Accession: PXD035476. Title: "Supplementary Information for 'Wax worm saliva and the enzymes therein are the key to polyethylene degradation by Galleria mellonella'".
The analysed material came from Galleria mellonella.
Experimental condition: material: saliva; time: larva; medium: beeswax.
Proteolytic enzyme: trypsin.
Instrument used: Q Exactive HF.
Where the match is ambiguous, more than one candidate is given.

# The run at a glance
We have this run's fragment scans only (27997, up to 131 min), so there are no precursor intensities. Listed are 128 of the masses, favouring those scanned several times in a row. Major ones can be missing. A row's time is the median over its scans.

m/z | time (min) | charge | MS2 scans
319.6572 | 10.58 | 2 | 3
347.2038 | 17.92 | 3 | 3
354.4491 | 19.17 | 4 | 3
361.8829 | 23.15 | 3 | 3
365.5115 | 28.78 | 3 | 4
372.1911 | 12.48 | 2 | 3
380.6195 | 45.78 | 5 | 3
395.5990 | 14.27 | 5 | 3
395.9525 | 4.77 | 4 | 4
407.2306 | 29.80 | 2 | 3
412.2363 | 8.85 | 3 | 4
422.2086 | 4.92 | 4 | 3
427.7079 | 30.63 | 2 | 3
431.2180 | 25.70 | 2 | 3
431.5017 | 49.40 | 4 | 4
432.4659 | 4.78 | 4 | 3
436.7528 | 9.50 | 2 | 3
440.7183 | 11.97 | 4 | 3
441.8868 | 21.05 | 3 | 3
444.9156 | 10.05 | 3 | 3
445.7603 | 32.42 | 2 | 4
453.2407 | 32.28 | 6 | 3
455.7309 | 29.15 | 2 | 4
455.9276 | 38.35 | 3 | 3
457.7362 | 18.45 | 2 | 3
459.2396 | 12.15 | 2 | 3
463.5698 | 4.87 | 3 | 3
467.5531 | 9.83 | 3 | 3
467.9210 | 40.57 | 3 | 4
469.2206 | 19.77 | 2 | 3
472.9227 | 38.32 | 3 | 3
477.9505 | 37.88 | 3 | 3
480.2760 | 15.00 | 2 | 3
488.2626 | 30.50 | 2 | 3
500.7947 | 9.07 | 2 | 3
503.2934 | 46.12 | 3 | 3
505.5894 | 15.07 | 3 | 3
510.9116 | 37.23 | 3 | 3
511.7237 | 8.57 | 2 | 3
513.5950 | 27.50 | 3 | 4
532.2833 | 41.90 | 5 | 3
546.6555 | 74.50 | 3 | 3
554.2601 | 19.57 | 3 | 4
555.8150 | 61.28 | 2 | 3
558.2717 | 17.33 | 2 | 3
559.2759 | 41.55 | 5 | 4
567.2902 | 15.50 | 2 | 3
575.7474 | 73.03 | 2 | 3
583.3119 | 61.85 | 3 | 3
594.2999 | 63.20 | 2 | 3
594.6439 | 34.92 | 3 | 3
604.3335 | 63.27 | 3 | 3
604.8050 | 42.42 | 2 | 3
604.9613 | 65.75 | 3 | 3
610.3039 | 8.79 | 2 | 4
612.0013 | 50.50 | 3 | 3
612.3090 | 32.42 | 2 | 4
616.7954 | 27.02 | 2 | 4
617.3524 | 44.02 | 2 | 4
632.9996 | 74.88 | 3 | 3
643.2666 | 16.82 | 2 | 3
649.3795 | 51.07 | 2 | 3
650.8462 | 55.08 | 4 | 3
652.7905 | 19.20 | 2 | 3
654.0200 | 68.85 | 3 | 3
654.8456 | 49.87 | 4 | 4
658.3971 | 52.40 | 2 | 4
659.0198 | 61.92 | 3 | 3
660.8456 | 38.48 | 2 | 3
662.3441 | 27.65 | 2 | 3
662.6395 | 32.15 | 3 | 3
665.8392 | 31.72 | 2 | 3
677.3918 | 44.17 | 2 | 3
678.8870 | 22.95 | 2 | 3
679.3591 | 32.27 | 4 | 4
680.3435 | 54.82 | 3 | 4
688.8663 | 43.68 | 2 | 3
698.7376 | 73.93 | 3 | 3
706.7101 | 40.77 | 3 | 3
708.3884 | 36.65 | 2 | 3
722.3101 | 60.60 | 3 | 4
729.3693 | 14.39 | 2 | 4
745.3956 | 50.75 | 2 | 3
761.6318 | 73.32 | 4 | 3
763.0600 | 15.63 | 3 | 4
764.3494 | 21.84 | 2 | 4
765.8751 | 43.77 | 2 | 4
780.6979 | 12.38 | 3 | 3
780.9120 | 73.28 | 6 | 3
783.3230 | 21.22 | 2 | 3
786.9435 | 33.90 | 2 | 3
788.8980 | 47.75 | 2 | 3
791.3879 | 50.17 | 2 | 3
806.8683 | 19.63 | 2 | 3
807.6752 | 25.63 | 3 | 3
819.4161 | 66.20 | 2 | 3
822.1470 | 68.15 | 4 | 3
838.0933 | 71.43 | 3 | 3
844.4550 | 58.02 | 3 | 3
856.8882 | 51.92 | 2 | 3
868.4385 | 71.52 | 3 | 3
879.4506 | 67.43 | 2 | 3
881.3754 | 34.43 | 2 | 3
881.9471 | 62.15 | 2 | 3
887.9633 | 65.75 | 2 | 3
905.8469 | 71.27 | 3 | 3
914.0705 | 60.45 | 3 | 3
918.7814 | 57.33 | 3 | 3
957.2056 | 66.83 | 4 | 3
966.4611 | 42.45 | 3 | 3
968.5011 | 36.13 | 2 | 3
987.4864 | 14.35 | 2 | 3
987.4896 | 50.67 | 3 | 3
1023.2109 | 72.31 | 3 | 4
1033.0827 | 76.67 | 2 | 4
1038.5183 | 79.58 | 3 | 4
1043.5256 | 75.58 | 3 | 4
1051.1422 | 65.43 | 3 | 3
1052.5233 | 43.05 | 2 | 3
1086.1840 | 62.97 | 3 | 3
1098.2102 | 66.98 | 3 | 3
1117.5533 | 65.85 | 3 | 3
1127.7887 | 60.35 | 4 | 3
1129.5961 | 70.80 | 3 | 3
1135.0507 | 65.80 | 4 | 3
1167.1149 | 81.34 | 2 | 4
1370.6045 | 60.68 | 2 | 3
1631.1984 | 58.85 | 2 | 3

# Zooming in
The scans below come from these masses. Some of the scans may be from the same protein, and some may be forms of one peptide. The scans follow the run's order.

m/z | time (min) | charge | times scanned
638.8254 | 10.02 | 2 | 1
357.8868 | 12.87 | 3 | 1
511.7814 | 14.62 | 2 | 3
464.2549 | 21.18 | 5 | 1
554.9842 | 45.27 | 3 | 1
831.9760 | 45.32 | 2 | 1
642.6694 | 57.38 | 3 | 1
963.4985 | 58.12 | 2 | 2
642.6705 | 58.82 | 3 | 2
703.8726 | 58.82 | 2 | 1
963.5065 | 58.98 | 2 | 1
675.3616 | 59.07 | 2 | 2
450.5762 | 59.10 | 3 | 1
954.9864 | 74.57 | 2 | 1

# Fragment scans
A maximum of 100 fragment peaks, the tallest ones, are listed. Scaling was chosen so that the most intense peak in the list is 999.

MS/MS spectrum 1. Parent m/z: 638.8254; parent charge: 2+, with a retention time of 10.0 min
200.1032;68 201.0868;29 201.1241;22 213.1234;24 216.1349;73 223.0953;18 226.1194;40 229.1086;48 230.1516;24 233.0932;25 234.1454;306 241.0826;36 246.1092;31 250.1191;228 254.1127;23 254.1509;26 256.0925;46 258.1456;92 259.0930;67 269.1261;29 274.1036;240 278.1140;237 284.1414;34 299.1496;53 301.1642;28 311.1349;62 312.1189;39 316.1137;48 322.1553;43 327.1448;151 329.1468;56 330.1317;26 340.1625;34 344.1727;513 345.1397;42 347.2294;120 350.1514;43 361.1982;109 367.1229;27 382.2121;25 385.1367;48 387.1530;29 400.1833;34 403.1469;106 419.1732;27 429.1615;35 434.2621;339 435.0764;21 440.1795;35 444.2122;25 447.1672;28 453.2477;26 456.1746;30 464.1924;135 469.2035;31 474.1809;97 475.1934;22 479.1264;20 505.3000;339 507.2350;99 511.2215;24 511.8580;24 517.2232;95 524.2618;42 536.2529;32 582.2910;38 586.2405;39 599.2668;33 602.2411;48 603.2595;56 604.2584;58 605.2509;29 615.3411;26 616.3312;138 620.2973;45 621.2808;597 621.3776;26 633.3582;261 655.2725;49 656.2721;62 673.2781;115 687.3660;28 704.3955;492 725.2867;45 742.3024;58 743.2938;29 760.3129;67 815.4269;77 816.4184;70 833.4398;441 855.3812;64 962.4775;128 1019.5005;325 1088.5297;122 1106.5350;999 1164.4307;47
Sequences that fit:
  AVSGEEAQASISK, 99%
Matched peaks: 1106.5350 (y11), 704.3955 (y7), 833.4398 (y8), 505.3000 (y5), 434.2621 (y4), 1019.5005 (y10), 234.1454 (y2), 633.3582 (y6), 274.1036 (int(SGE)), 616.3312 (y6-NH3), 962.4775 (y9), 1088.5297 (y11-H2O), 347.2294 (y3), 403.1469 (int(SGEE)), 258.1456 (b3), 815.4269 (y8-H2O), 216.1349 (y2-H2O), 816.4184 (y8-NH3), 200.1032 (int(AQ)), 259.0930 (int(EE)), 311.1349 (int(EAQ-H2O)), 329.1468 (int(EAQ)), 316.1137 (int(GEE)), 256.0925 (int(SGE-H2O)), 312.1189 (int(EEA-H2O)), 241.0826 (int(EE-H2O)), 400.1833 (int(EAQA)), 387.1530 (int(GEEA)), 201.0868 (int(EA)), 687.3660 (y7-NH3), 330.1317 (int(EEA)), 444.2122 (b5), 230.1516 (a3), 201.1241 (int(SI))

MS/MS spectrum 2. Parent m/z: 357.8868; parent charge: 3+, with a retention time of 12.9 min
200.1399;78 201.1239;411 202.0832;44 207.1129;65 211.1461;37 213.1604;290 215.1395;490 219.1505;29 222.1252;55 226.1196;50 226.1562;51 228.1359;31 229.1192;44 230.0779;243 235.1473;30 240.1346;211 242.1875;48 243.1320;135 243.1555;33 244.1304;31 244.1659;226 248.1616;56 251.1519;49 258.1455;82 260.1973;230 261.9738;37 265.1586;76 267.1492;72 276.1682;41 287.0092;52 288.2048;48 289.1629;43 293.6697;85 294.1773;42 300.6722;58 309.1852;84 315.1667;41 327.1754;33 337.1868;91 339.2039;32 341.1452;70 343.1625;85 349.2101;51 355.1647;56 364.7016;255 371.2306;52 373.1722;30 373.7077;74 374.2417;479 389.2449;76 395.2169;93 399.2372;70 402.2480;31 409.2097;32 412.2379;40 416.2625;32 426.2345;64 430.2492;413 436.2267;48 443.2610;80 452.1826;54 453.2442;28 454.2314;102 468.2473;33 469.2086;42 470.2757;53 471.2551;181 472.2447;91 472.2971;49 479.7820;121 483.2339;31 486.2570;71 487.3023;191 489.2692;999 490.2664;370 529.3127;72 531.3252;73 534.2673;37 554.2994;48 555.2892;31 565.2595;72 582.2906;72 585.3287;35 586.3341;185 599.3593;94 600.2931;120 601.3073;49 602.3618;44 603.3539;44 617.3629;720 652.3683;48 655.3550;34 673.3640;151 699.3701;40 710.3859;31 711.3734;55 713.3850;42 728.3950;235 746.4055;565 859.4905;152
Sequences that fit:
  LVLEKN(deam)NLK, 95%
Matched peaks: 489.2692 (y4), 617.3629 (y5), 746.4055 (y6), 374.2417 (y3), 430.2492 (y7^2), 213.1604 (b2), 364.7016 (y6-H2O^2), 230.0779 (int(N(deam)N)), 728.3950 (y6-H2O), 260.1973 (y2), 240.1346 (int(EK-H2O)), 471.2551 (y4-H2O), 859.4905 (y7), 479.7820 (y8^2), 472.2447 (y4-NH3), 343.1625 (int(N(deam)NL)), 309.1852 (y5^2), 258.1455 (int(EK)), 200.1399 (int(NL-CO)), 373.7077 (y6^2), 486.2570 (int(LEKN(deam))), 300.6722 (y5-NH3^2), 355.1647 (int(EKN(deam)-H2O)), 371.2306 (int(LEK)), 242.1875 (y2-H2O), 202.0832 (int(N(deam)N-CO)), 228.1359 (int(NL)), 244.1304 (int(KN(deam))), 373.1722 (int(EKN(deam)))

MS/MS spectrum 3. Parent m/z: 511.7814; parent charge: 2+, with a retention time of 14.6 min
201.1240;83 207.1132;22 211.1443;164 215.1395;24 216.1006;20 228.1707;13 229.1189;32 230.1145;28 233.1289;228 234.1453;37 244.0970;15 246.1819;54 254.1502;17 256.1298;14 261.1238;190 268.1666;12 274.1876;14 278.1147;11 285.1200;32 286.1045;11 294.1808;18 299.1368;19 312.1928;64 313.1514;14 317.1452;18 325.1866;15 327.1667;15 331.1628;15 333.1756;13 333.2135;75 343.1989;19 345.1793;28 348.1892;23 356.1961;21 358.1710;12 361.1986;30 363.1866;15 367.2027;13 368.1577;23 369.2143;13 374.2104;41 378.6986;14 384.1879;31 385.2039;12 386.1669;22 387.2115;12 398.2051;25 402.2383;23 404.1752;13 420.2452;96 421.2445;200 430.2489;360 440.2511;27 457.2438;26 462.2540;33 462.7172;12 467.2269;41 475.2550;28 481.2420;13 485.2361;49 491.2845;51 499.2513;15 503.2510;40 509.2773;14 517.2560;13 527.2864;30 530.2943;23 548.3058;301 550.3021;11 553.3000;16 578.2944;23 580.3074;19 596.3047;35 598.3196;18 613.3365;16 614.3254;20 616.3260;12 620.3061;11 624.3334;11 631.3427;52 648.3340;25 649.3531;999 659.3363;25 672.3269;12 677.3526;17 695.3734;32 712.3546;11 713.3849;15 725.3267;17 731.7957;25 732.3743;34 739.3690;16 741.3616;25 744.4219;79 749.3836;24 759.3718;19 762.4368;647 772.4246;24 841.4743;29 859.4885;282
Sequences that fit:
  YPLTGASSVK, 99%
Matched peaks: 649.3531 (y7), 762.4368 (y8), 430.2489 (y9^2), 548.3058 (y6), 859.4885 (y9), 233.1289 (a2), 421.2445 (y9-H2O^2), 261.1238 (b2), 211.1443 (int(PL)), 420.2452 (y4), 744.4219 (y8-H2O), 333.2135 (y3), 312.1928 (int(PLT)), 246.1819 (y2), 631.3427 (y7-H2O), 491.2845 (y5), 374.2104 (b3), 527.2864 (int(PLTGAS)), 841.4743 (y9-H2O), 475.2550 (b4), 345.1793 (int(ASSV)), 230.1145 (int(TGA)), 440.2511 (int(PLTGA)), 457.2438 (b4-H2O), 215.1395 (int(LT)), 402.2383 (y4-H2O), 530.2943 (y6-H2O), 356.1961 (b3-H2O), 343.1989 (int(LTGA)), 759.3718 (b8-H2O), 294.1808 (int(PLT-H2O)), 317.1452 (int(TGAS)), 369.2143 (int(PLTG)), 228.1707 (y2-H2O)

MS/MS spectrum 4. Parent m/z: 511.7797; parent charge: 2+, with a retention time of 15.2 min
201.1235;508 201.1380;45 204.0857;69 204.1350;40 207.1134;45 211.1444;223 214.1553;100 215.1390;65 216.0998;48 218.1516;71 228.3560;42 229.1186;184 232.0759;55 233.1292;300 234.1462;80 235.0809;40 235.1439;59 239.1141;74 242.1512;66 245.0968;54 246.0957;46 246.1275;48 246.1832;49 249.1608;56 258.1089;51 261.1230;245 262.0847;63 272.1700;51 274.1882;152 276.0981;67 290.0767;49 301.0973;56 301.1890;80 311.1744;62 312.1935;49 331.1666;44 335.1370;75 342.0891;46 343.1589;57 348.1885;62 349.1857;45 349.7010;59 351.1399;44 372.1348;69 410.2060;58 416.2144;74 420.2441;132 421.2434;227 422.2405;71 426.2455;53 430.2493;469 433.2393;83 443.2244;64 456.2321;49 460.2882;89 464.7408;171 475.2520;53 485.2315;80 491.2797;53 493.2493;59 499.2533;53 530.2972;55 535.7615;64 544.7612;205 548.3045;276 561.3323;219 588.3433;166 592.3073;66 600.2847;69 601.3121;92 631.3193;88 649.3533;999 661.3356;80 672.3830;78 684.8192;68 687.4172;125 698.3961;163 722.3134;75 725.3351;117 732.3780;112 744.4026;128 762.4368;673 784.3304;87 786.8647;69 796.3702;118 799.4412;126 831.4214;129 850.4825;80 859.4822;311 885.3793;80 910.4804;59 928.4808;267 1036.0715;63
Same precursor as scan 3. The peaks in common include scan 3's y2, y4, y5, y6, y7, y8, y9 and y9^2.
Sequences that fit:
  YPLTGASSVK, 99%
Matched peaks: 649.3533 (y7), 762.4368 (y8), 430.2493 (y9^2), 859.4822 (y9), 233.1292 (a2), 548.3045 (y6), 261.1230 (b2), 421.2434 (y9-H2O^2), 420.2441 (y4), 530.2972 (y6-H2O), 475.2520 (b4), 491.2797 (y5), 312.1935 (int(PLT)), 246.1832 (y2), 216.0998 (int(GAS))

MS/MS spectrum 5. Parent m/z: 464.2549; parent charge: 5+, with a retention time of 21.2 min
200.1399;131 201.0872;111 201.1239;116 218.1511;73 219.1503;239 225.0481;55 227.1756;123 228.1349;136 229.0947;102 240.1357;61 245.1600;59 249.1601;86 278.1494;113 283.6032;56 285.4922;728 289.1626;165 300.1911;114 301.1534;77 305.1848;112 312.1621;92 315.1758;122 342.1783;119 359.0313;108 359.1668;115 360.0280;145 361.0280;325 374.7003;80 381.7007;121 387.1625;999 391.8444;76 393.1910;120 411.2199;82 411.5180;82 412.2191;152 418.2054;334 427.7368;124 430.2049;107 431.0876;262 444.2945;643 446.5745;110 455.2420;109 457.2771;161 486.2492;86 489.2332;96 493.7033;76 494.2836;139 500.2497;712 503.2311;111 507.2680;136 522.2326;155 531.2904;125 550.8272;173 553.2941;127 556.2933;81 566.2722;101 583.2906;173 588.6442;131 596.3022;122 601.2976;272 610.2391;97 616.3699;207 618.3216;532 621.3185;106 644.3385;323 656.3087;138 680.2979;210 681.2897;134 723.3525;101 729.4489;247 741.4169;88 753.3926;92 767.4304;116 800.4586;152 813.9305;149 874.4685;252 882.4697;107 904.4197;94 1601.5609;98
Sequences that fit:
  VINNLHSSTGGHLIAK(cam)SIEGGR, 40%
Matched peaks: 618.3216 (y6), 418.2054 (y4), 601.2976 (y6-NH3), 874.4685 (y8), 550.8272 (y10^2), 289.1626 (y3), 813.9305 (y16^2), 494.2836 (y9^2), 588.6442 (y17^3), 531.2904 (y5), 882.4697 (y17^2), 301.1534 (y6-NH3^2)

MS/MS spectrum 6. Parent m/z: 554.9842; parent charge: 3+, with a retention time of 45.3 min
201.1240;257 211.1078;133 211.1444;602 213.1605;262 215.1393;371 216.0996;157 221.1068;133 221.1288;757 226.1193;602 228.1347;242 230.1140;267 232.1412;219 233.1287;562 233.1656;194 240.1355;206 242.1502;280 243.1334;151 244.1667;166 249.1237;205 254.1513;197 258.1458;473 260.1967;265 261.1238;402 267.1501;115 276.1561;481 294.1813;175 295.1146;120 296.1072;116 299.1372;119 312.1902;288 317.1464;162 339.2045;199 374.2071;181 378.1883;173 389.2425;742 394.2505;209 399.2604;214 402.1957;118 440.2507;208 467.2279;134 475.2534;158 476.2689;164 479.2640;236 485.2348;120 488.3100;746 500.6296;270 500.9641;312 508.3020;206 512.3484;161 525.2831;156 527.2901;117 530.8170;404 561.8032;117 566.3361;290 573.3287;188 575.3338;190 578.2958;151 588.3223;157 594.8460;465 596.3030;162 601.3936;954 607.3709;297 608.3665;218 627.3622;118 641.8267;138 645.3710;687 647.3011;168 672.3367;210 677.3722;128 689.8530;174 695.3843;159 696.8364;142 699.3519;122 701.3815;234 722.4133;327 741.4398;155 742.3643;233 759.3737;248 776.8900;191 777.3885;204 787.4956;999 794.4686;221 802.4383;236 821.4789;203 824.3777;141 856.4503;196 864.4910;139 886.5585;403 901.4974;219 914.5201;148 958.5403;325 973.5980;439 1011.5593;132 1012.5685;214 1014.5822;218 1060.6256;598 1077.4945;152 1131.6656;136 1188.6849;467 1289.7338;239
Relative to scan 3, this peptide measures about 640.38 Da heavier. Shared peaks include scan 3's b2, b3 and b4. Moved by the same mass: scan 3's y2 to 886.5585 (y7 here), y3 to 973.5980 (y8 here), y4 to 1060.6256 (y9 here), y5 to 1131.6656 (y10 here), y6 to 1188.6849 (y11 here).
Sequences that fit:
  YPLTGASSVK(cm)LVLEK, 75%
Matched peaks: 787.4956 (y6), 601.3936 (y5), 488.3100 (y4), 389.2425 (y3), 645.3710 (y12^2), 211.1444 (int(PL)), 1060.6256 (y9), 233.1287 (a2), 276.1561 (y2), 258.1458 (y2-H2O), 1188.6849 (y11), 594.8460 (y11^2), 973.5980 (y8), 530.8170 (y9^2), 886.5585 (y7), 261.1238 (b2), 215.1393 (int(LT)), 500.9641 (y14^3 13C), 566.3361 (y10^2), 312.1902 (int(PLT)), 500.6296 (y14^3), 230.1140 (int(TGA)), 213.1605 (int(LV)), 759.3737 (b8-H2O), 1289.7338 (y12), 399.2604 (int(VK(cm)L)), 672.3367 (b7-H2O), 394.2505 (y6^2), 440.2507 (int(PLTGA)), 374.2071 (b3), 294.1813 (int(PLT-H2O)), 317.1464 (int(TGAS)), 512.3484 (int(K(cm)LVL)), 475.2534 (b4), 588.3223 (b11^2), 216.0996 (int(GAS)), 741.4398 (y14-H2O^2), 243.1334 (int(LE)), 1131.6656 (y10)

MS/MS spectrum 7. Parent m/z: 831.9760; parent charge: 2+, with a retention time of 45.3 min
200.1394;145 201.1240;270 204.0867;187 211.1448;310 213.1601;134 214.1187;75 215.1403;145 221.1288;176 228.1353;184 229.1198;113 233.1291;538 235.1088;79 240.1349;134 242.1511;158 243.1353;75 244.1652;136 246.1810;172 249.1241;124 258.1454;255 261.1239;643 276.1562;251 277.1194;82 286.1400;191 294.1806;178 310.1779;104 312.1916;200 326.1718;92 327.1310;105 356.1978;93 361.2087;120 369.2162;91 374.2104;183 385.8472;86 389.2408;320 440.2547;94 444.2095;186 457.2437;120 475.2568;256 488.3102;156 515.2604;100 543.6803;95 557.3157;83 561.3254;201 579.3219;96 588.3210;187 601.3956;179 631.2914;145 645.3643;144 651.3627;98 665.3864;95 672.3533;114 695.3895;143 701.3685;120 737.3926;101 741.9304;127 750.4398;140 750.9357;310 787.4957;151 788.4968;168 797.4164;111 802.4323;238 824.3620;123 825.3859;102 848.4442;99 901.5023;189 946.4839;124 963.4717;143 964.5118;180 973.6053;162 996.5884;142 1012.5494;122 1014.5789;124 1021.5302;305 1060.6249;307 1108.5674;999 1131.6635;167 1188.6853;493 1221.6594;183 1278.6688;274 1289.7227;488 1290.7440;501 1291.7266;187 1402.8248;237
Against scan 3, the neutral mass is about 640.39 Da heavier. The peaks in common include that scan's b2, b3 and b4. Moved by the same mass: that scan's y3 to 973.6053 (y8 here), y4 to 1060.6249 (y9 here), y5 to 1131.6635 (y10 here), y6 to 1188.6853 (y11 here), y7 to 1289.7227 (y12 here).
Sequences that fit:
  YPLTGASSVK(cm)LVLEK, 75%
Matched peaks: 261.1239 (b2), 233.1291 (a2), 1188.6853 (y11), 1289.7227 (y12), 389.2408 (y3), 1060.6249 (y9), 475.2568 (b4), 258.1454 (y2-H2O), 276.1562 (y2), 1402.8248 (y13), 312.1916 (int(PLT)), 588.3210 (b11^2), 374.2104 (b3), 601.3956 (y5), 294.1806 (int(PLT-H2O)), 1131.6635 (y10), 973.6053 (y8), 488.3102 (y4), 787.4957 (y6), 645.3643 (y12^2), 750.4398 (y14^2), 741.9304 (y14-NH3^2), 457.2437 (b4-H2O), 579.3219 (b11-H2O^2), 440.2547 (int(PLTGA)), 356.1978 (b3-H2O), 369.2162 (int(PLTG))

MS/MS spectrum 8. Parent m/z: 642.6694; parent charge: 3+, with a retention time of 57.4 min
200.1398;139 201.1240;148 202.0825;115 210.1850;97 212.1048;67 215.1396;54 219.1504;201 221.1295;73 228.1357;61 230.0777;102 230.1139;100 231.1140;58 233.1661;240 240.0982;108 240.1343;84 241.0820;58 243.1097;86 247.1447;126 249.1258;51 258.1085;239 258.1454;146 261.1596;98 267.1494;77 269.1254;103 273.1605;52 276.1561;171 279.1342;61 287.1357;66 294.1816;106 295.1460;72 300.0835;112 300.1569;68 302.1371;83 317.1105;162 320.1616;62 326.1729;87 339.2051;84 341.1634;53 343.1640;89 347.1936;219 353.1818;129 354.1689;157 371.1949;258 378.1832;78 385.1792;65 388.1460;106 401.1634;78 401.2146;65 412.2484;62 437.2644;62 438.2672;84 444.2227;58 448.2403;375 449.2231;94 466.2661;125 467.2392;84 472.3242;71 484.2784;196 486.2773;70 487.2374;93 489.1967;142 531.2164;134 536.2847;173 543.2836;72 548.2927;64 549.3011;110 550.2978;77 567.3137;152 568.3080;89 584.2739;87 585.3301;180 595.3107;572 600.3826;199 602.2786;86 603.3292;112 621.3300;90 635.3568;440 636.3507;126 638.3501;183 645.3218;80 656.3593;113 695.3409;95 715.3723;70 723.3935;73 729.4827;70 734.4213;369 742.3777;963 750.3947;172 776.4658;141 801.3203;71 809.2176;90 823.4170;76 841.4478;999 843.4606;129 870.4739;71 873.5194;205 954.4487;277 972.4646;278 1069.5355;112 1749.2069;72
Sequences that fit:
  QEILTASNDIVFFTAEK, 99%
Matched peaks: 841.4478 (y7), 742.3777 (y6), 595.3107 (y5), 448.2403 (y4), 972.4646 (b9), 954.4487 (b9-H2O), 371.1949 (b3), 258.1085 (b2), 347.1936 (y3), 219.1504 (int(VF-CO)), 484.2784 (b4), 638.3501 (b6-H2O), 585.3301 (b5), 276.1561 (y2), 317.1105 (int(SND)), 354.1689 (b3-NH3), 567.3137 (b5-H2O), 258.1454 (y2-H2O), 353.1818 (b3-H2O), 247.1447 (int(VF)), 466.2661 (b4-H2O), 202.0825 (int(SN)), 656.3593 (b6), 240.0982 (b2-H2O), 388.1460 (int(ASND)), 230.0777 (int(ND)), 230.1139 (a2), 343.1640 (int(NDI)), 302.1371 (int(TAE)), 267.1494 (int(FF-CO)), 221.1295 (int(FT-CO)), 295.1460 (int(FF)), 320.1616 (int(FTA)), 241.0820 (b2-NH3), 231.1140 (int(FT-H2O)), 215.1396 (int(LT)), 249.1258 (int(FT))

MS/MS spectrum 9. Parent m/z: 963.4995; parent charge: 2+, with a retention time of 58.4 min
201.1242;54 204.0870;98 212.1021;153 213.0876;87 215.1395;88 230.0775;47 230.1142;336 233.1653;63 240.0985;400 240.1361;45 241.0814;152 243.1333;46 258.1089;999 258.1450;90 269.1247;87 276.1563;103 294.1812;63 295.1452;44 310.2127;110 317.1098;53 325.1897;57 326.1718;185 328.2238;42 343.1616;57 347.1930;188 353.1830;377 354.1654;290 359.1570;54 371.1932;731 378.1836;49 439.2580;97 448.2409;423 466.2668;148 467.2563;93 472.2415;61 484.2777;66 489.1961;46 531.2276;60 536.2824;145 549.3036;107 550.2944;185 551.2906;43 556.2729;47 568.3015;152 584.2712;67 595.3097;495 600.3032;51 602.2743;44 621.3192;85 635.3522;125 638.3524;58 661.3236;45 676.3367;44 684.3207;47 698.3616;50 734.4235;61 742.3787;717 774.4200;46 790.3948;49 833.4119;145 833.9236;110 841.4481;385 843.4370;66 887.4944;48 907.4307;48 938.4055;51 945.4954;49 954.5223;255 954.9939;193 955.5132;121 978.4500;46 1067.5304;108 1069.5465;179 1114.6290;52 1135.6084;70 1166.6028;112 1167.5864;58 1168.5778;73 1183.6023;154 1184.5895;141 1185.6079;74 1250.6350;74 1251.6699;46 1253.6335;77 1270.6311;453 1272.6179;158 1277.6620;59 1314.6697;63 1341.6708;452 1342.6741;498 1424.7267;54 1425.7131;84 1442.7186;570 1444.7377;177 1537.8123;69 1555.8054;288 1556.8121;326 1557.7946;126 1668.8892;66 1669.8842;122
The same neutral mass as scan 8, at another charge. Shared peaks include scan 8's b3, b4, y2, y3, y4, y5, y6 and y7.
Sequences that fit:
  QEILTASNDIVFFTAEK, 99%
Matched peaks: 258.1089 (b2), 371.1932 (b3), 742.3787 (y6), 1442.7186 (y13), 1342.6741 (y12 13C), 595.3097 (y5), 1270.6311 (y11), 1341.6708 (y12), 448.2409 (y4), 240.0985 (b2-H2O), 841.4481 (y7), 353.1830 (b3-H2O), 230.1142 (a2), 1556.8121 (y14 13C), 354.1654 (b3-NH3), 1555.8054 (y14), 954.5223 (y8), 954.9939 (precursor-NH3^2), 347.1930 (y3), 1183.6023 (y10), 568.3015 (b5-NH3), 241.0814 (b2-NH3), 466.2668 (b4-H2O), 1669.8842 (y15 13C), 1166.6028 (b11-H2O), 310.2127 (int(ILT-H2O)), 1067.5304 (b10-H2O), 276.1563 (y2), 258.1450 (y2-H2O), 215.1395 (int(LT)), 484.2777 (b4), 1668.8892 (y15), 1314.6697 (b12-NH3), 638.3524 (b6-H2O), 1167.5864 (b11-NH3), 343.1616 (int(NDI)), 317.1098 (int(SND)), 230.0775 (int(ND)), 243.1333 (int(EI)), 295.1452 (int(FF)), 328.2238 (int(ILT))

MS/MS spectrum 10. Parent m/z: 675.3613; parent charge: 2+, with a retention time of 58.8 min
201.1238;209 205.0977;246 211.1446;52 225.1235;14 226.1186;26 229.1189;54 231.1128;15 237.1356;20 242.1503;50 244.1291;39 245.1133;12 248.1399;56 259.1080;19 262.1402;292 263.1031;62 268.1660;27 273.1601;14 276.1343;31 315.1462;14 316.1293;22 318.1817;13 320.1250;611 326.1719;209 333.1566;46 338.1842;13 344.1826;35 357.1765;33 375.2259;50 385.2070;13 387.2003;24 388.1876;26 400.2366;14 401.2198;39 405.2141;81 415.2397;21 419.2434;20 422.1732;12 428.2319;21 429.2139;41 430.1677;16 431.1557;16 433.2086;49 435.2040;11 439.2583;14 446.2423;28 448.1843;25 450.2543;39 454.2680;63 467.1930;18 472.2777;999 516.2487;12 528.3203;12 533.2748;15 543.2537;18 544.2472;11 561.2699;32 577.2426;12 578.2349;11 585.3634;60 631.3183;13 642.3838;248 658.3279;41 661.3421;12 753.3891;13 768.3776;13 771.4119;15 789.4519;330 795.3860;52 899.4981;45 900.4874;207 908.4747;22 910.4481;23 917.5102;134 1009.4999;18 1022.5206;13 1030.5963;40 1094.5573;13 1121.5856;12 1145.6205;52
Sequences that fit:
  GFDIQFGLPIDK, 99%
Matched peaks: 472.2777 (y4), 320.1250 (b3), 789.4519 (y7), 262.1402 (y2), 642.3838 (y6), 205.0977 (b2), 201.1238 (int(DI-CO)), 326.1719 (int(PID)), 900.4874 (y8-NH3), 917.5102 (y8), 405.2141 (a4), 454.2680 (y4-H2O), 263.1031 (int(FD)), 585.3634 (y5), 248.1399 (int(QF-CO)), 229.1189 (int(DI)), 211.1446 (int(LP)), 1145.6205 (y10), 375.2259 (y3), 242.1503 (int(IQ)), 433.2086 (b4), 333.1566 (int(QFG)), 899.4981 (y8-H2O), 1030.5963 (y9), 244.1291 (y2-H2O), 450.2543 (y8-H2O^2), 357.1765 (int(DIQ)), 561.2699 (b5), 276.1343 (int(QF)), 446.2423 (int(IQFG)), 268.1660 (int(GLP)), 543.2537 (b5-H2O), 533.2748 (a5), 439.2583 (int(LPID)), 318.1817 (int(FGL)), 245.1133 (y2-NH3), 544.2472 (b5-NH3)
Probably co-isolated: VHTVPFGDGVVELGAEWIHGTNPNR (4+, m/z 676.10): 237.1356 (b2), 338.1842 (b3), 658.3279 (y6), 795.3860 (y7), 908.4747 (y8), 910.4481 (b9), 1094.5573 (y9)

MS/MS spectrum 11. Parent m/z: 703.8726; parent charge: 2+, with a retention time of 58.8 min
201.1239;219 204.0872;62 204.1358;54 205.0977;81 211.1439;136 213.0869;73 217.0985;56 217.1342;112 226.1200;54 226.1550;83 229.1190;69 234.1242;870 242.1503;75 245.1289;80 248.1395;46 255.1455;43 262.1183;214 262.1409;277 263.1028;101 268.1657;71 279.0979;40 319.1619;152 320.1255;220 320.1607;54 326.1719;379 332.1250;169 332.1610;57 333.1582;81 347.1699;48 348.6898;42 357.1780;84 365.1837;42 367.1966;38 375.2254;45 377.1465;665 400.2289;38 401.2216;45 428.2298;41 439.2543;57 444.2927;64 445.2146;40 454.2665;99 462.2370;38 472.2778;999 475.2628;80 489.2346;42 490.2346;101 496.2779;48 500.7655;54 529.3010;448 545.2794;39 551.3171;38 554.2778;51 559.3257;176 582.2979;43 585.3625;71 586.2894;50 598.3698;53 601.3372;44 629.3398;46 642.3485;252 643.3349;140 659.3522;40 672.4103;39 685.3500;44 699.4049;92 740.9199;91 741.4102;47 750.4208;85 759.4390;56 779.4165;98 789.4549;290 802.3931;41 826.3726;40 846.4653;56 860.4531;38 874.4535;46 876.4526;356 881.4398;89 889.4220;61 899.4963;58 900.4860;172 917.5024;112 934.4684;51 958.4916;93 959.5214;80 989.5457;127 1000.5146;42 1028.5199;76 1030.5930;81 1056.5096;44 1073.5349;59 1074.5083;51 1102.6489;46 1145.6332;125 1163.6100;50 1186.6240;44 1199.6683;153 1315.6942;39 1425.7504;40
Against scan 10, this peptide measures about 57.02 Da heavier. The peaks in common include scan 10's y2, y3, y4, y5, y7, y8, y9 and y10. Moved by the same mass: scan 10's b2 to 262.1183, b3 to 377.1465, b4 to 490.2346.
Sequences that fit:
  (cam)-GFDIQFGLPIDK, 75%
Matched peaks: 472.2778 (y4), 234.1242 (a2), 377.1465 (b3), 326.1719 (int(PID)), 789.4549 (y7), 262.1409 (y2), 262.1183 (b2), 900.4860 (y8-NH3), 1145.6332 (y10), 917.5024 (y8), 490.2346 (b4), 454.2665 (y4-H2O), 357.1780 (int(DIQ)), 1030.5930 (y9), 333.1582 (int(QFG)), 268.1657 (int(GLP)), 585.3625 (y5), 899.4963 (y8-H2O), 439.2543 (int(LPID)), 375.2254 (y3), 462.2370 (a4)

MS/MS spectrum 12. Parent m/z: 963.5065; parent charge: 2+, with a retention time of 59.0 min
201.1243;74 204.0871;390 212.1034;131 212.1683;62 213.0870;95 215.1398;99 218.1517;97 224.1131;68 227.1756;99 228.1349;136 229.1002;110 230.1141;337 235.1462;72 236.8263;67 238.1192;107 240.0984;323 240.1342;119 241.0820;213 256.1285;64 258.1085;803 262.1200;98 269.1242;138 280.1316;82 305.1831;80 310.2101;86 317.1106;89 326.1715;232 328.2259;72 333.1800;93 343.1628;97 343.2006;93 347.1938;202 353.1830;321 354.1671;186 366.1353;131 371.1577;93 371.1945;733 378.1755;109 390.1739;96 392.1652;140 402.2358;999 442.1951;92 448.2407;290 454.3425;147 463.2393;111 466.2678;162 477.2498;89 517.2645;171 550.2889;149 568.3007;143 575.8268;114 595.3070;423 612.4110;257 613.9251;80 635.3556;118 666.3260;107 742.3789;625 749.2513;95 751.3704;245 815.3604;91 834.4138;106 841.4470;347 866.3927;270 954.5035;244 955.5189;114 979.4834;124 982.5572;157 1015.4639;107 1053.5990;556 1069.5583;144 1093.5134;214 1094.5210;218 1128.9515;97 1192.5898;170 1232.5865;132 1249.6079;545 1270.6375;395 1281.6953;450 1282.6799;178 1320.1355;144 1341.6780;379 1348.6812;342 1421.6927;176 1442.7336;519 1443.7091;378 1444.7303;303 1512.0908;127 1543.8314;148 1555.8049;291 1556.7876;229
Same neutral mass as scan 8, at another charge, but 2 min later. Shared peaks include that scan's b2, b3, y3, y4, y5, y6 and y7.
Sequences that fit:
  QEILTASNDIVFFTAEK, 90%
Matched peaks: 258.1085 (b2), 371.1945 (b3), 742.3789 (y6), 1442.7336 (y13), 595.3070 (y5), 1270.6375 (y11), 1341.6780 (y12), 841.4470 (y7), 230.1141 (a2), 240.0984 (b2-H2O), 353.1830 (b3-H2O), 1555.8049 (y14), 448.2407 (y4), 954.5035 (precursor-H2O^2), 241.0820 (b2-NH3), 347.1938 (y3), 354.1671 (b3-NH3), 466.2678 (b4-H2O), 1069.5583 (y9), 568.3007 (b5-NH3), 343.1628 (int(NDI)), 343.2006 (a3), 317.1106 (int(SND)), 328.2259 (int(ILT))

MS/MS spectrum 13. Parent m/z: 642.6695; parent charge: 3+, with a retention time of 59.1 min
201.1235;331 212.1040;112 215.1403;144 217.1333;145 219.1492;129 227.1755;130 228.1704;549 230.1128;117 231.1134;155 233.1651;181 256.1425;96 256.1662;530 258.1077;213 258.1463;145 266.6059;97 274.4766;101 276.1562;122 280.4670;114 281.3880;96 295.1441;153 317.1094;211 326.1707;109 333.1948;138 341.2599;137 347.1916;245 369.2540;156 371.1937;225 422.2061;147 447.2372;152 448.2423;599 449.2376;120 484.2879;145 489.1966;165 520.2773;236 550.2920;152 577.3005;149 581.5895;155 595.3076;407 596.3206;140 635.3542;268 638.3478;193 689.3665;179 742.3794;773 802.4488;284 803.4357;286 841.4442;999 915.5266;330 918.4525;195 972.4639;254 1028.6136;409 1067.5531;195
The same precursor as scan 8, but 2 min later. Recurring here: scan 8's b3, b9, y2, y3, y4, y5, y6 and y7.
Sequences that fit:
  QEILTASNDIVFFTAEK, 99%
Matched peaks: 841.4442 (y7), 742.3794 (y6), 448.2423 (y4), 595.3076 (y5), 972.4639 (b9), 347.1916 (y3), 371.1937 (b3), 258.1077 (b2), 317.1094 (int(SND)), 1067.5531 (b10-H2O), 638.3478 (b6-H2O), 577.3005 (y5-H2O), 258.1463 (y2-H2O), 276.1562 (y2), 230.1128 (a2)

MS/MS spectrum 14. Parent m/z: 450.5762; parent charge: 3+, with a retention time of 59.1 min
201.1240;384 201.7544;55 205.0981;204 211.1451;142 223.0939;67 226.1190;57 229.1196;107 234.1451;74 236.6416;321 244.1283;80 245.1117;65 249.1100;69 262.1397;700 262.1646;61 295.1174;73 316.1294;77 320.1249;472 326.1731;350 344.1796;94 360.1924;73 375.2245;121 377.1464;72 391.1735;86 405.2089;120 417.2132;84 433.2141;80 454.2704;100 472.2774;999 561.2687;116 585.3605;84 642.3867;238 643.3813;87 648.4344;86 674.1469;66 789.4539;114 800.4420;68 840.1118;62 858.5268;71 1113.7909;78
Same neutral mass as scan 10, at another charge and at about the same time. The peaks in common include scan 10's b4, b5, y2, y3, y4, y5, y6 and y7.
Sequences that fit:
  GFDIQFGLPIDK, 99%
Matched peaks: 472.2774 (y4), 262.1397 (y2), 320.1249 (b3), 201.1240 (int(DI-CO)), 326.1731 (int(PID)), 236.6416 (y4^2), 642.3867 (y6), 205.0981 (b2), 211.1451 (int(LP)), 375.2245 (y3), 561.2687 (b5), 789.4539 (y7), 229.1196 (int(DI)), 454.2704 (y4-H2O), 585.3605 (y5), 244.1283 (y2-H2O), 433.2141 (b4), 245.1117 (y2-NH3)

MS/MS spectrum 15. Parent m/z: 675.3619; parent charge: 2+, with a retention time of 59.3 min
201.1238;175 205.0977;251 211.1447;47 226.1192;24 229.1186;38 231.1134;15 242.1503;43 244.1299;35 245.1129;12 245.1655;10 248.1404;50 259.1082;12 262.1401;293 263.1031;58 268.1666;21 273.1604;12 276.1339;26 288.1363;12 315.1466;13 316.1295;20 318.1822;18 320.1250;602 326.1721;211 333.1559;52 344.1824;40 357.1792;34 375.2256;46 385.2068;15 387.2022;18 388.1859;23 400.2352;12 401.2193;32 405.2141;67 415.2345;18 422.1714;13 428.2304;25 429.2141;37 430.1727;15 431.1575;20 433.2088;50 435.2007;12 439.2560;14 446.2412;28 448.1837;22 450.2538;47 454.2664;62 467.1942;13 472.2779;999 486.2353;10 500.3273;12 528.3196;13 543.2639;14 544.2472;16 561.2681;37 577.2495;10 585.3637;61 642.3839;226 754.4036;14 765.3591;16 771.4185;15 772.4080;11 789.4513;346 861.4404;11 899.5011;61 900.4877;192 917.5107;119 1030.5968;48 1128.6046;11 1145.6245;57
The same precursor as scan 10. Shared peaks include that scan's y3, y4, y5, y6, y7, y8, y9 and y10.
Sequences that fit:
  GFDIQFGLPIDK, 99%
Matched peaks: 472.2779 (y4), 320.1250 (b3), 789.4513 (y7), 262.1401 (y2), 205.0977 (b2), 642.3839 (y6), 326.1721 (int(PID)), 900.4877 (y8-NH3), 201.1238 (int(DI-CO)), 917.5107 (y8), 405.2141 (a4), 454.2664 (y4-H2O), 899.5011 (y8-H2O), 585.3637 (y5), 263.1031 (int(FD)), 1145.6245 (y10), 333.1559 (int(QFG)), 433.2088 (b4), 248.1404 (int(QF-CO)), 1030.5968 (y9), 450.2538 (y8-H2O^2), 211.1447 (int(LP)), 375.2256 (y3), 242.1503 (int(IQ)), 229.1186 (int(DI)), 561.2681 (b5), 244.1299 (y2-H2O), 357.1792 (int(DIQ)), 446.2412 (int(IQFG)), 276.1339 (int(QF)), 268.1666 (int(GLP)), 415.2345 (int(FGLP)), 318.1822 (int(FGL)), 765.3591 (b7), 544.2472 (b5-NH3), 439.2560 (int(LPID)), 245.1129 (y2-NH3), 1128.6046 (y10-NH3)

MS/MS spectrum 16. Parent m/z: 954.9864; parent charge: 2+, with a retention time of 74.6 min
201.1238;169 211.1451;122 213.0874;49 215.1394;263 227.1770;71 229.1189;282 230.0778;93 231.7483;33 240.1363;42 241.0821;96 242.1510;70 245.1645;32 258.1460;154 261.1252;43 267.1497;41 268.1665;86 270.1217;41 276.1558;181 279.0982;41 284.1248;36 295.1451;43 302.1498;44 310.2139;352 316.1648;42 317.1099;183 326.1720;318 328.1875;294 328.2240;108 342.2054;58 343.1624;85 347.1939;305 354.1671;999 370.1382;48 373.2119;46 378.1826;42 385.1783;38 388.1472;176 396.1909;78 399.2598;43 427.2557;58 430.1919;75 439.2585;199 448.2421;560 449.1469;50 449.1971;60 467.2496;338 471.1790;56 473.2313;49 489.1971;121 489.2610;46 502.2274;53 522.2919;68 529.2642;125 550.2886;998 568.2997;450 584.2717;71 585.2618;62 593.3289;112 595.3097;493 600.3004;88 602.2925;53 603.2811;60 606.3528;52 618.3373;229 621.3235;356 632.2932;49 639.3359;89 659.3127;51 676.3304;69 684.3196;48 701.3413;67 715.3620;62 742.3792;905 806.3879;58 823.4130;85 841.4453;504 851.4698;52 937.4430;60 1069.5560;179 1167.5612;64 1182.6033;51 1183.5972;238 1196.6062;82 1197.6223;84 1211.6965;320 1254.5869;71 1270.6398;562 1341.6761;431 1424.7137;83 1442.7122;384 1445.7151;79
Relative to scan 9, this peptide measures about 17.03 Da lighter. Shared peaks include scan 9's y4, y5, y6, y7, y10, y11, y12 and y13. Shifted by that mass: scan 9's b2 to 241.0821, b3 to 354.1671, b4 to 467.2496.
Sequences that fit:
  (pyro)-QEILTASNDIVFFTAEK, 99%
Matched peaks: 354.1671 (b3), 550.2886 (b5-H2O), 742.3792 (y6), 1270.6398 (y11), 448.2421 (y4), 841.4453 (y7), 595.3097 (y5), 568.2997 (b5), 1341.6761 (y12), 1442.7122 (y13), 621.3235 (b6-H2O), 310.2139 (int(ILT-H2O)), 467.2496 (b4), 326.1720 (a3), 347.1939 (y3), 328.1875 (int(DIV)), 229.1189 (int(DI)), 215.1394 (int(LT)), 1183.5972 (y10), 439.2585 (a4), 317.1099 (int(SND)), 276.1558 (y2), 1069.5560 (y9), 388.1472 (int(ASND)), 201.1238 (int(DI-CO)), 258.1460 (y2-H2O), 328.2240 (int(ILT)), 241.0821 (b2), 230.0778 (int(ND)), 639.3359 (b6), 343.1624 (int(NDI)), 1424.7137 (y13-H2O), 396.1909 (int(FFT)), 430.1919 (int(SNDI)), 227.1770 (int(IL)), 213.0874 (a2), 373.2119 (int(LTAS)), 399.2598 (int(ILTA)), 295.1451 (int(FF)), 378.1826 (int(FFT-H2O)), 267.1497 (int(FF-CO))

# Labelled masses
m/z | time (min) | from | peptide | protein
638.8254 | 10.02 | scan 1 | AVSGEEAQASISK | Apolipophorin isoform X1 (A0A6J1X726)
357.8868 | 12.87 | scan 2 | LVLEKN(deam)NLK | Apolipophorin isoform X1 (A0A6J1X726)
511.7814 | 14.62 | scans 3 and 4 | YPLTGASSVK | Apolipophorin isoform X1 (A0A6J1X726)
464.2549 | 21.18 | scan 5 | VINNLHSSTGGHLIAK(cam)SIEGGR (only a guess) | Apolipophorin isoform X1 (A0A6J1X726), if the peptide is right
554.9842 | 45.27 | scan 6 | YPLTGASSVK(cm)LVLEK (uncertain) | Apolipophorin isoform X1 (A0A6J1X726), if the peptide is right
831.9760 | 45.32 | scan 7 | YPLTGASSVK(cm)LVLEK (uncertain) | Apolipophorin isoform X1 (A0A6J1X726), if the peptide is right
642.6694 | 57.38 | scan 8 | QEILTASNDIVFFTAEK | Apolipophorin isoform X1 (A0A6J1X726)
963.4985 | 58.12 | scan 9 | QEILTASNDIVFFTAEK | Apolipophorin isoform X1 (A0A6J1X726)
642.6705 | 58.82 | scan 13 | QEILTASNDIVFFTAEK | Apolipophorin isoform X1 (A0A6J1X726)
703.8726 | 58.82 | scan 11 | (cam)-GFDIQFGLPIDK (uncertain) | Apolipophorin isoform X1 (A0A6J1X726), if the peptide is right
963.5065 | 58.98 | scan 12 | QEILTASNDIVFFTAEK | Apolipophorin isoform X1 (A0A6J1X726)
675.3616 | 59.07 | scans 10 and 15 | GFDIQFGLPIDK | Apolipophorin isoform X1 (A0A6J1X726)
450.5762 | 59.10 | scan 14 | GFDIQFGLPIDK | Apolipophorin isoform X1 (A0A6J1X726)
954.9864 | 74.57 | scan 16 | (pyro)-QEILTASNDIVFFTAEK | Apolipophorin isoform X1 (A0A6J1X726)

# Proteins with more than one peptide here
- Scans 1, 2, 3, 4, 8, 9, 10, 12, 13, 14, 15 and 16: 5 peptides of Apolipophorin isoform X1 (LOC113521068, A0A6J1X726). These scans cover residues 892-920, 962-974 and 979-997 of its 3305 residues. Scans 5, 6, 7 and 11 may belong here too.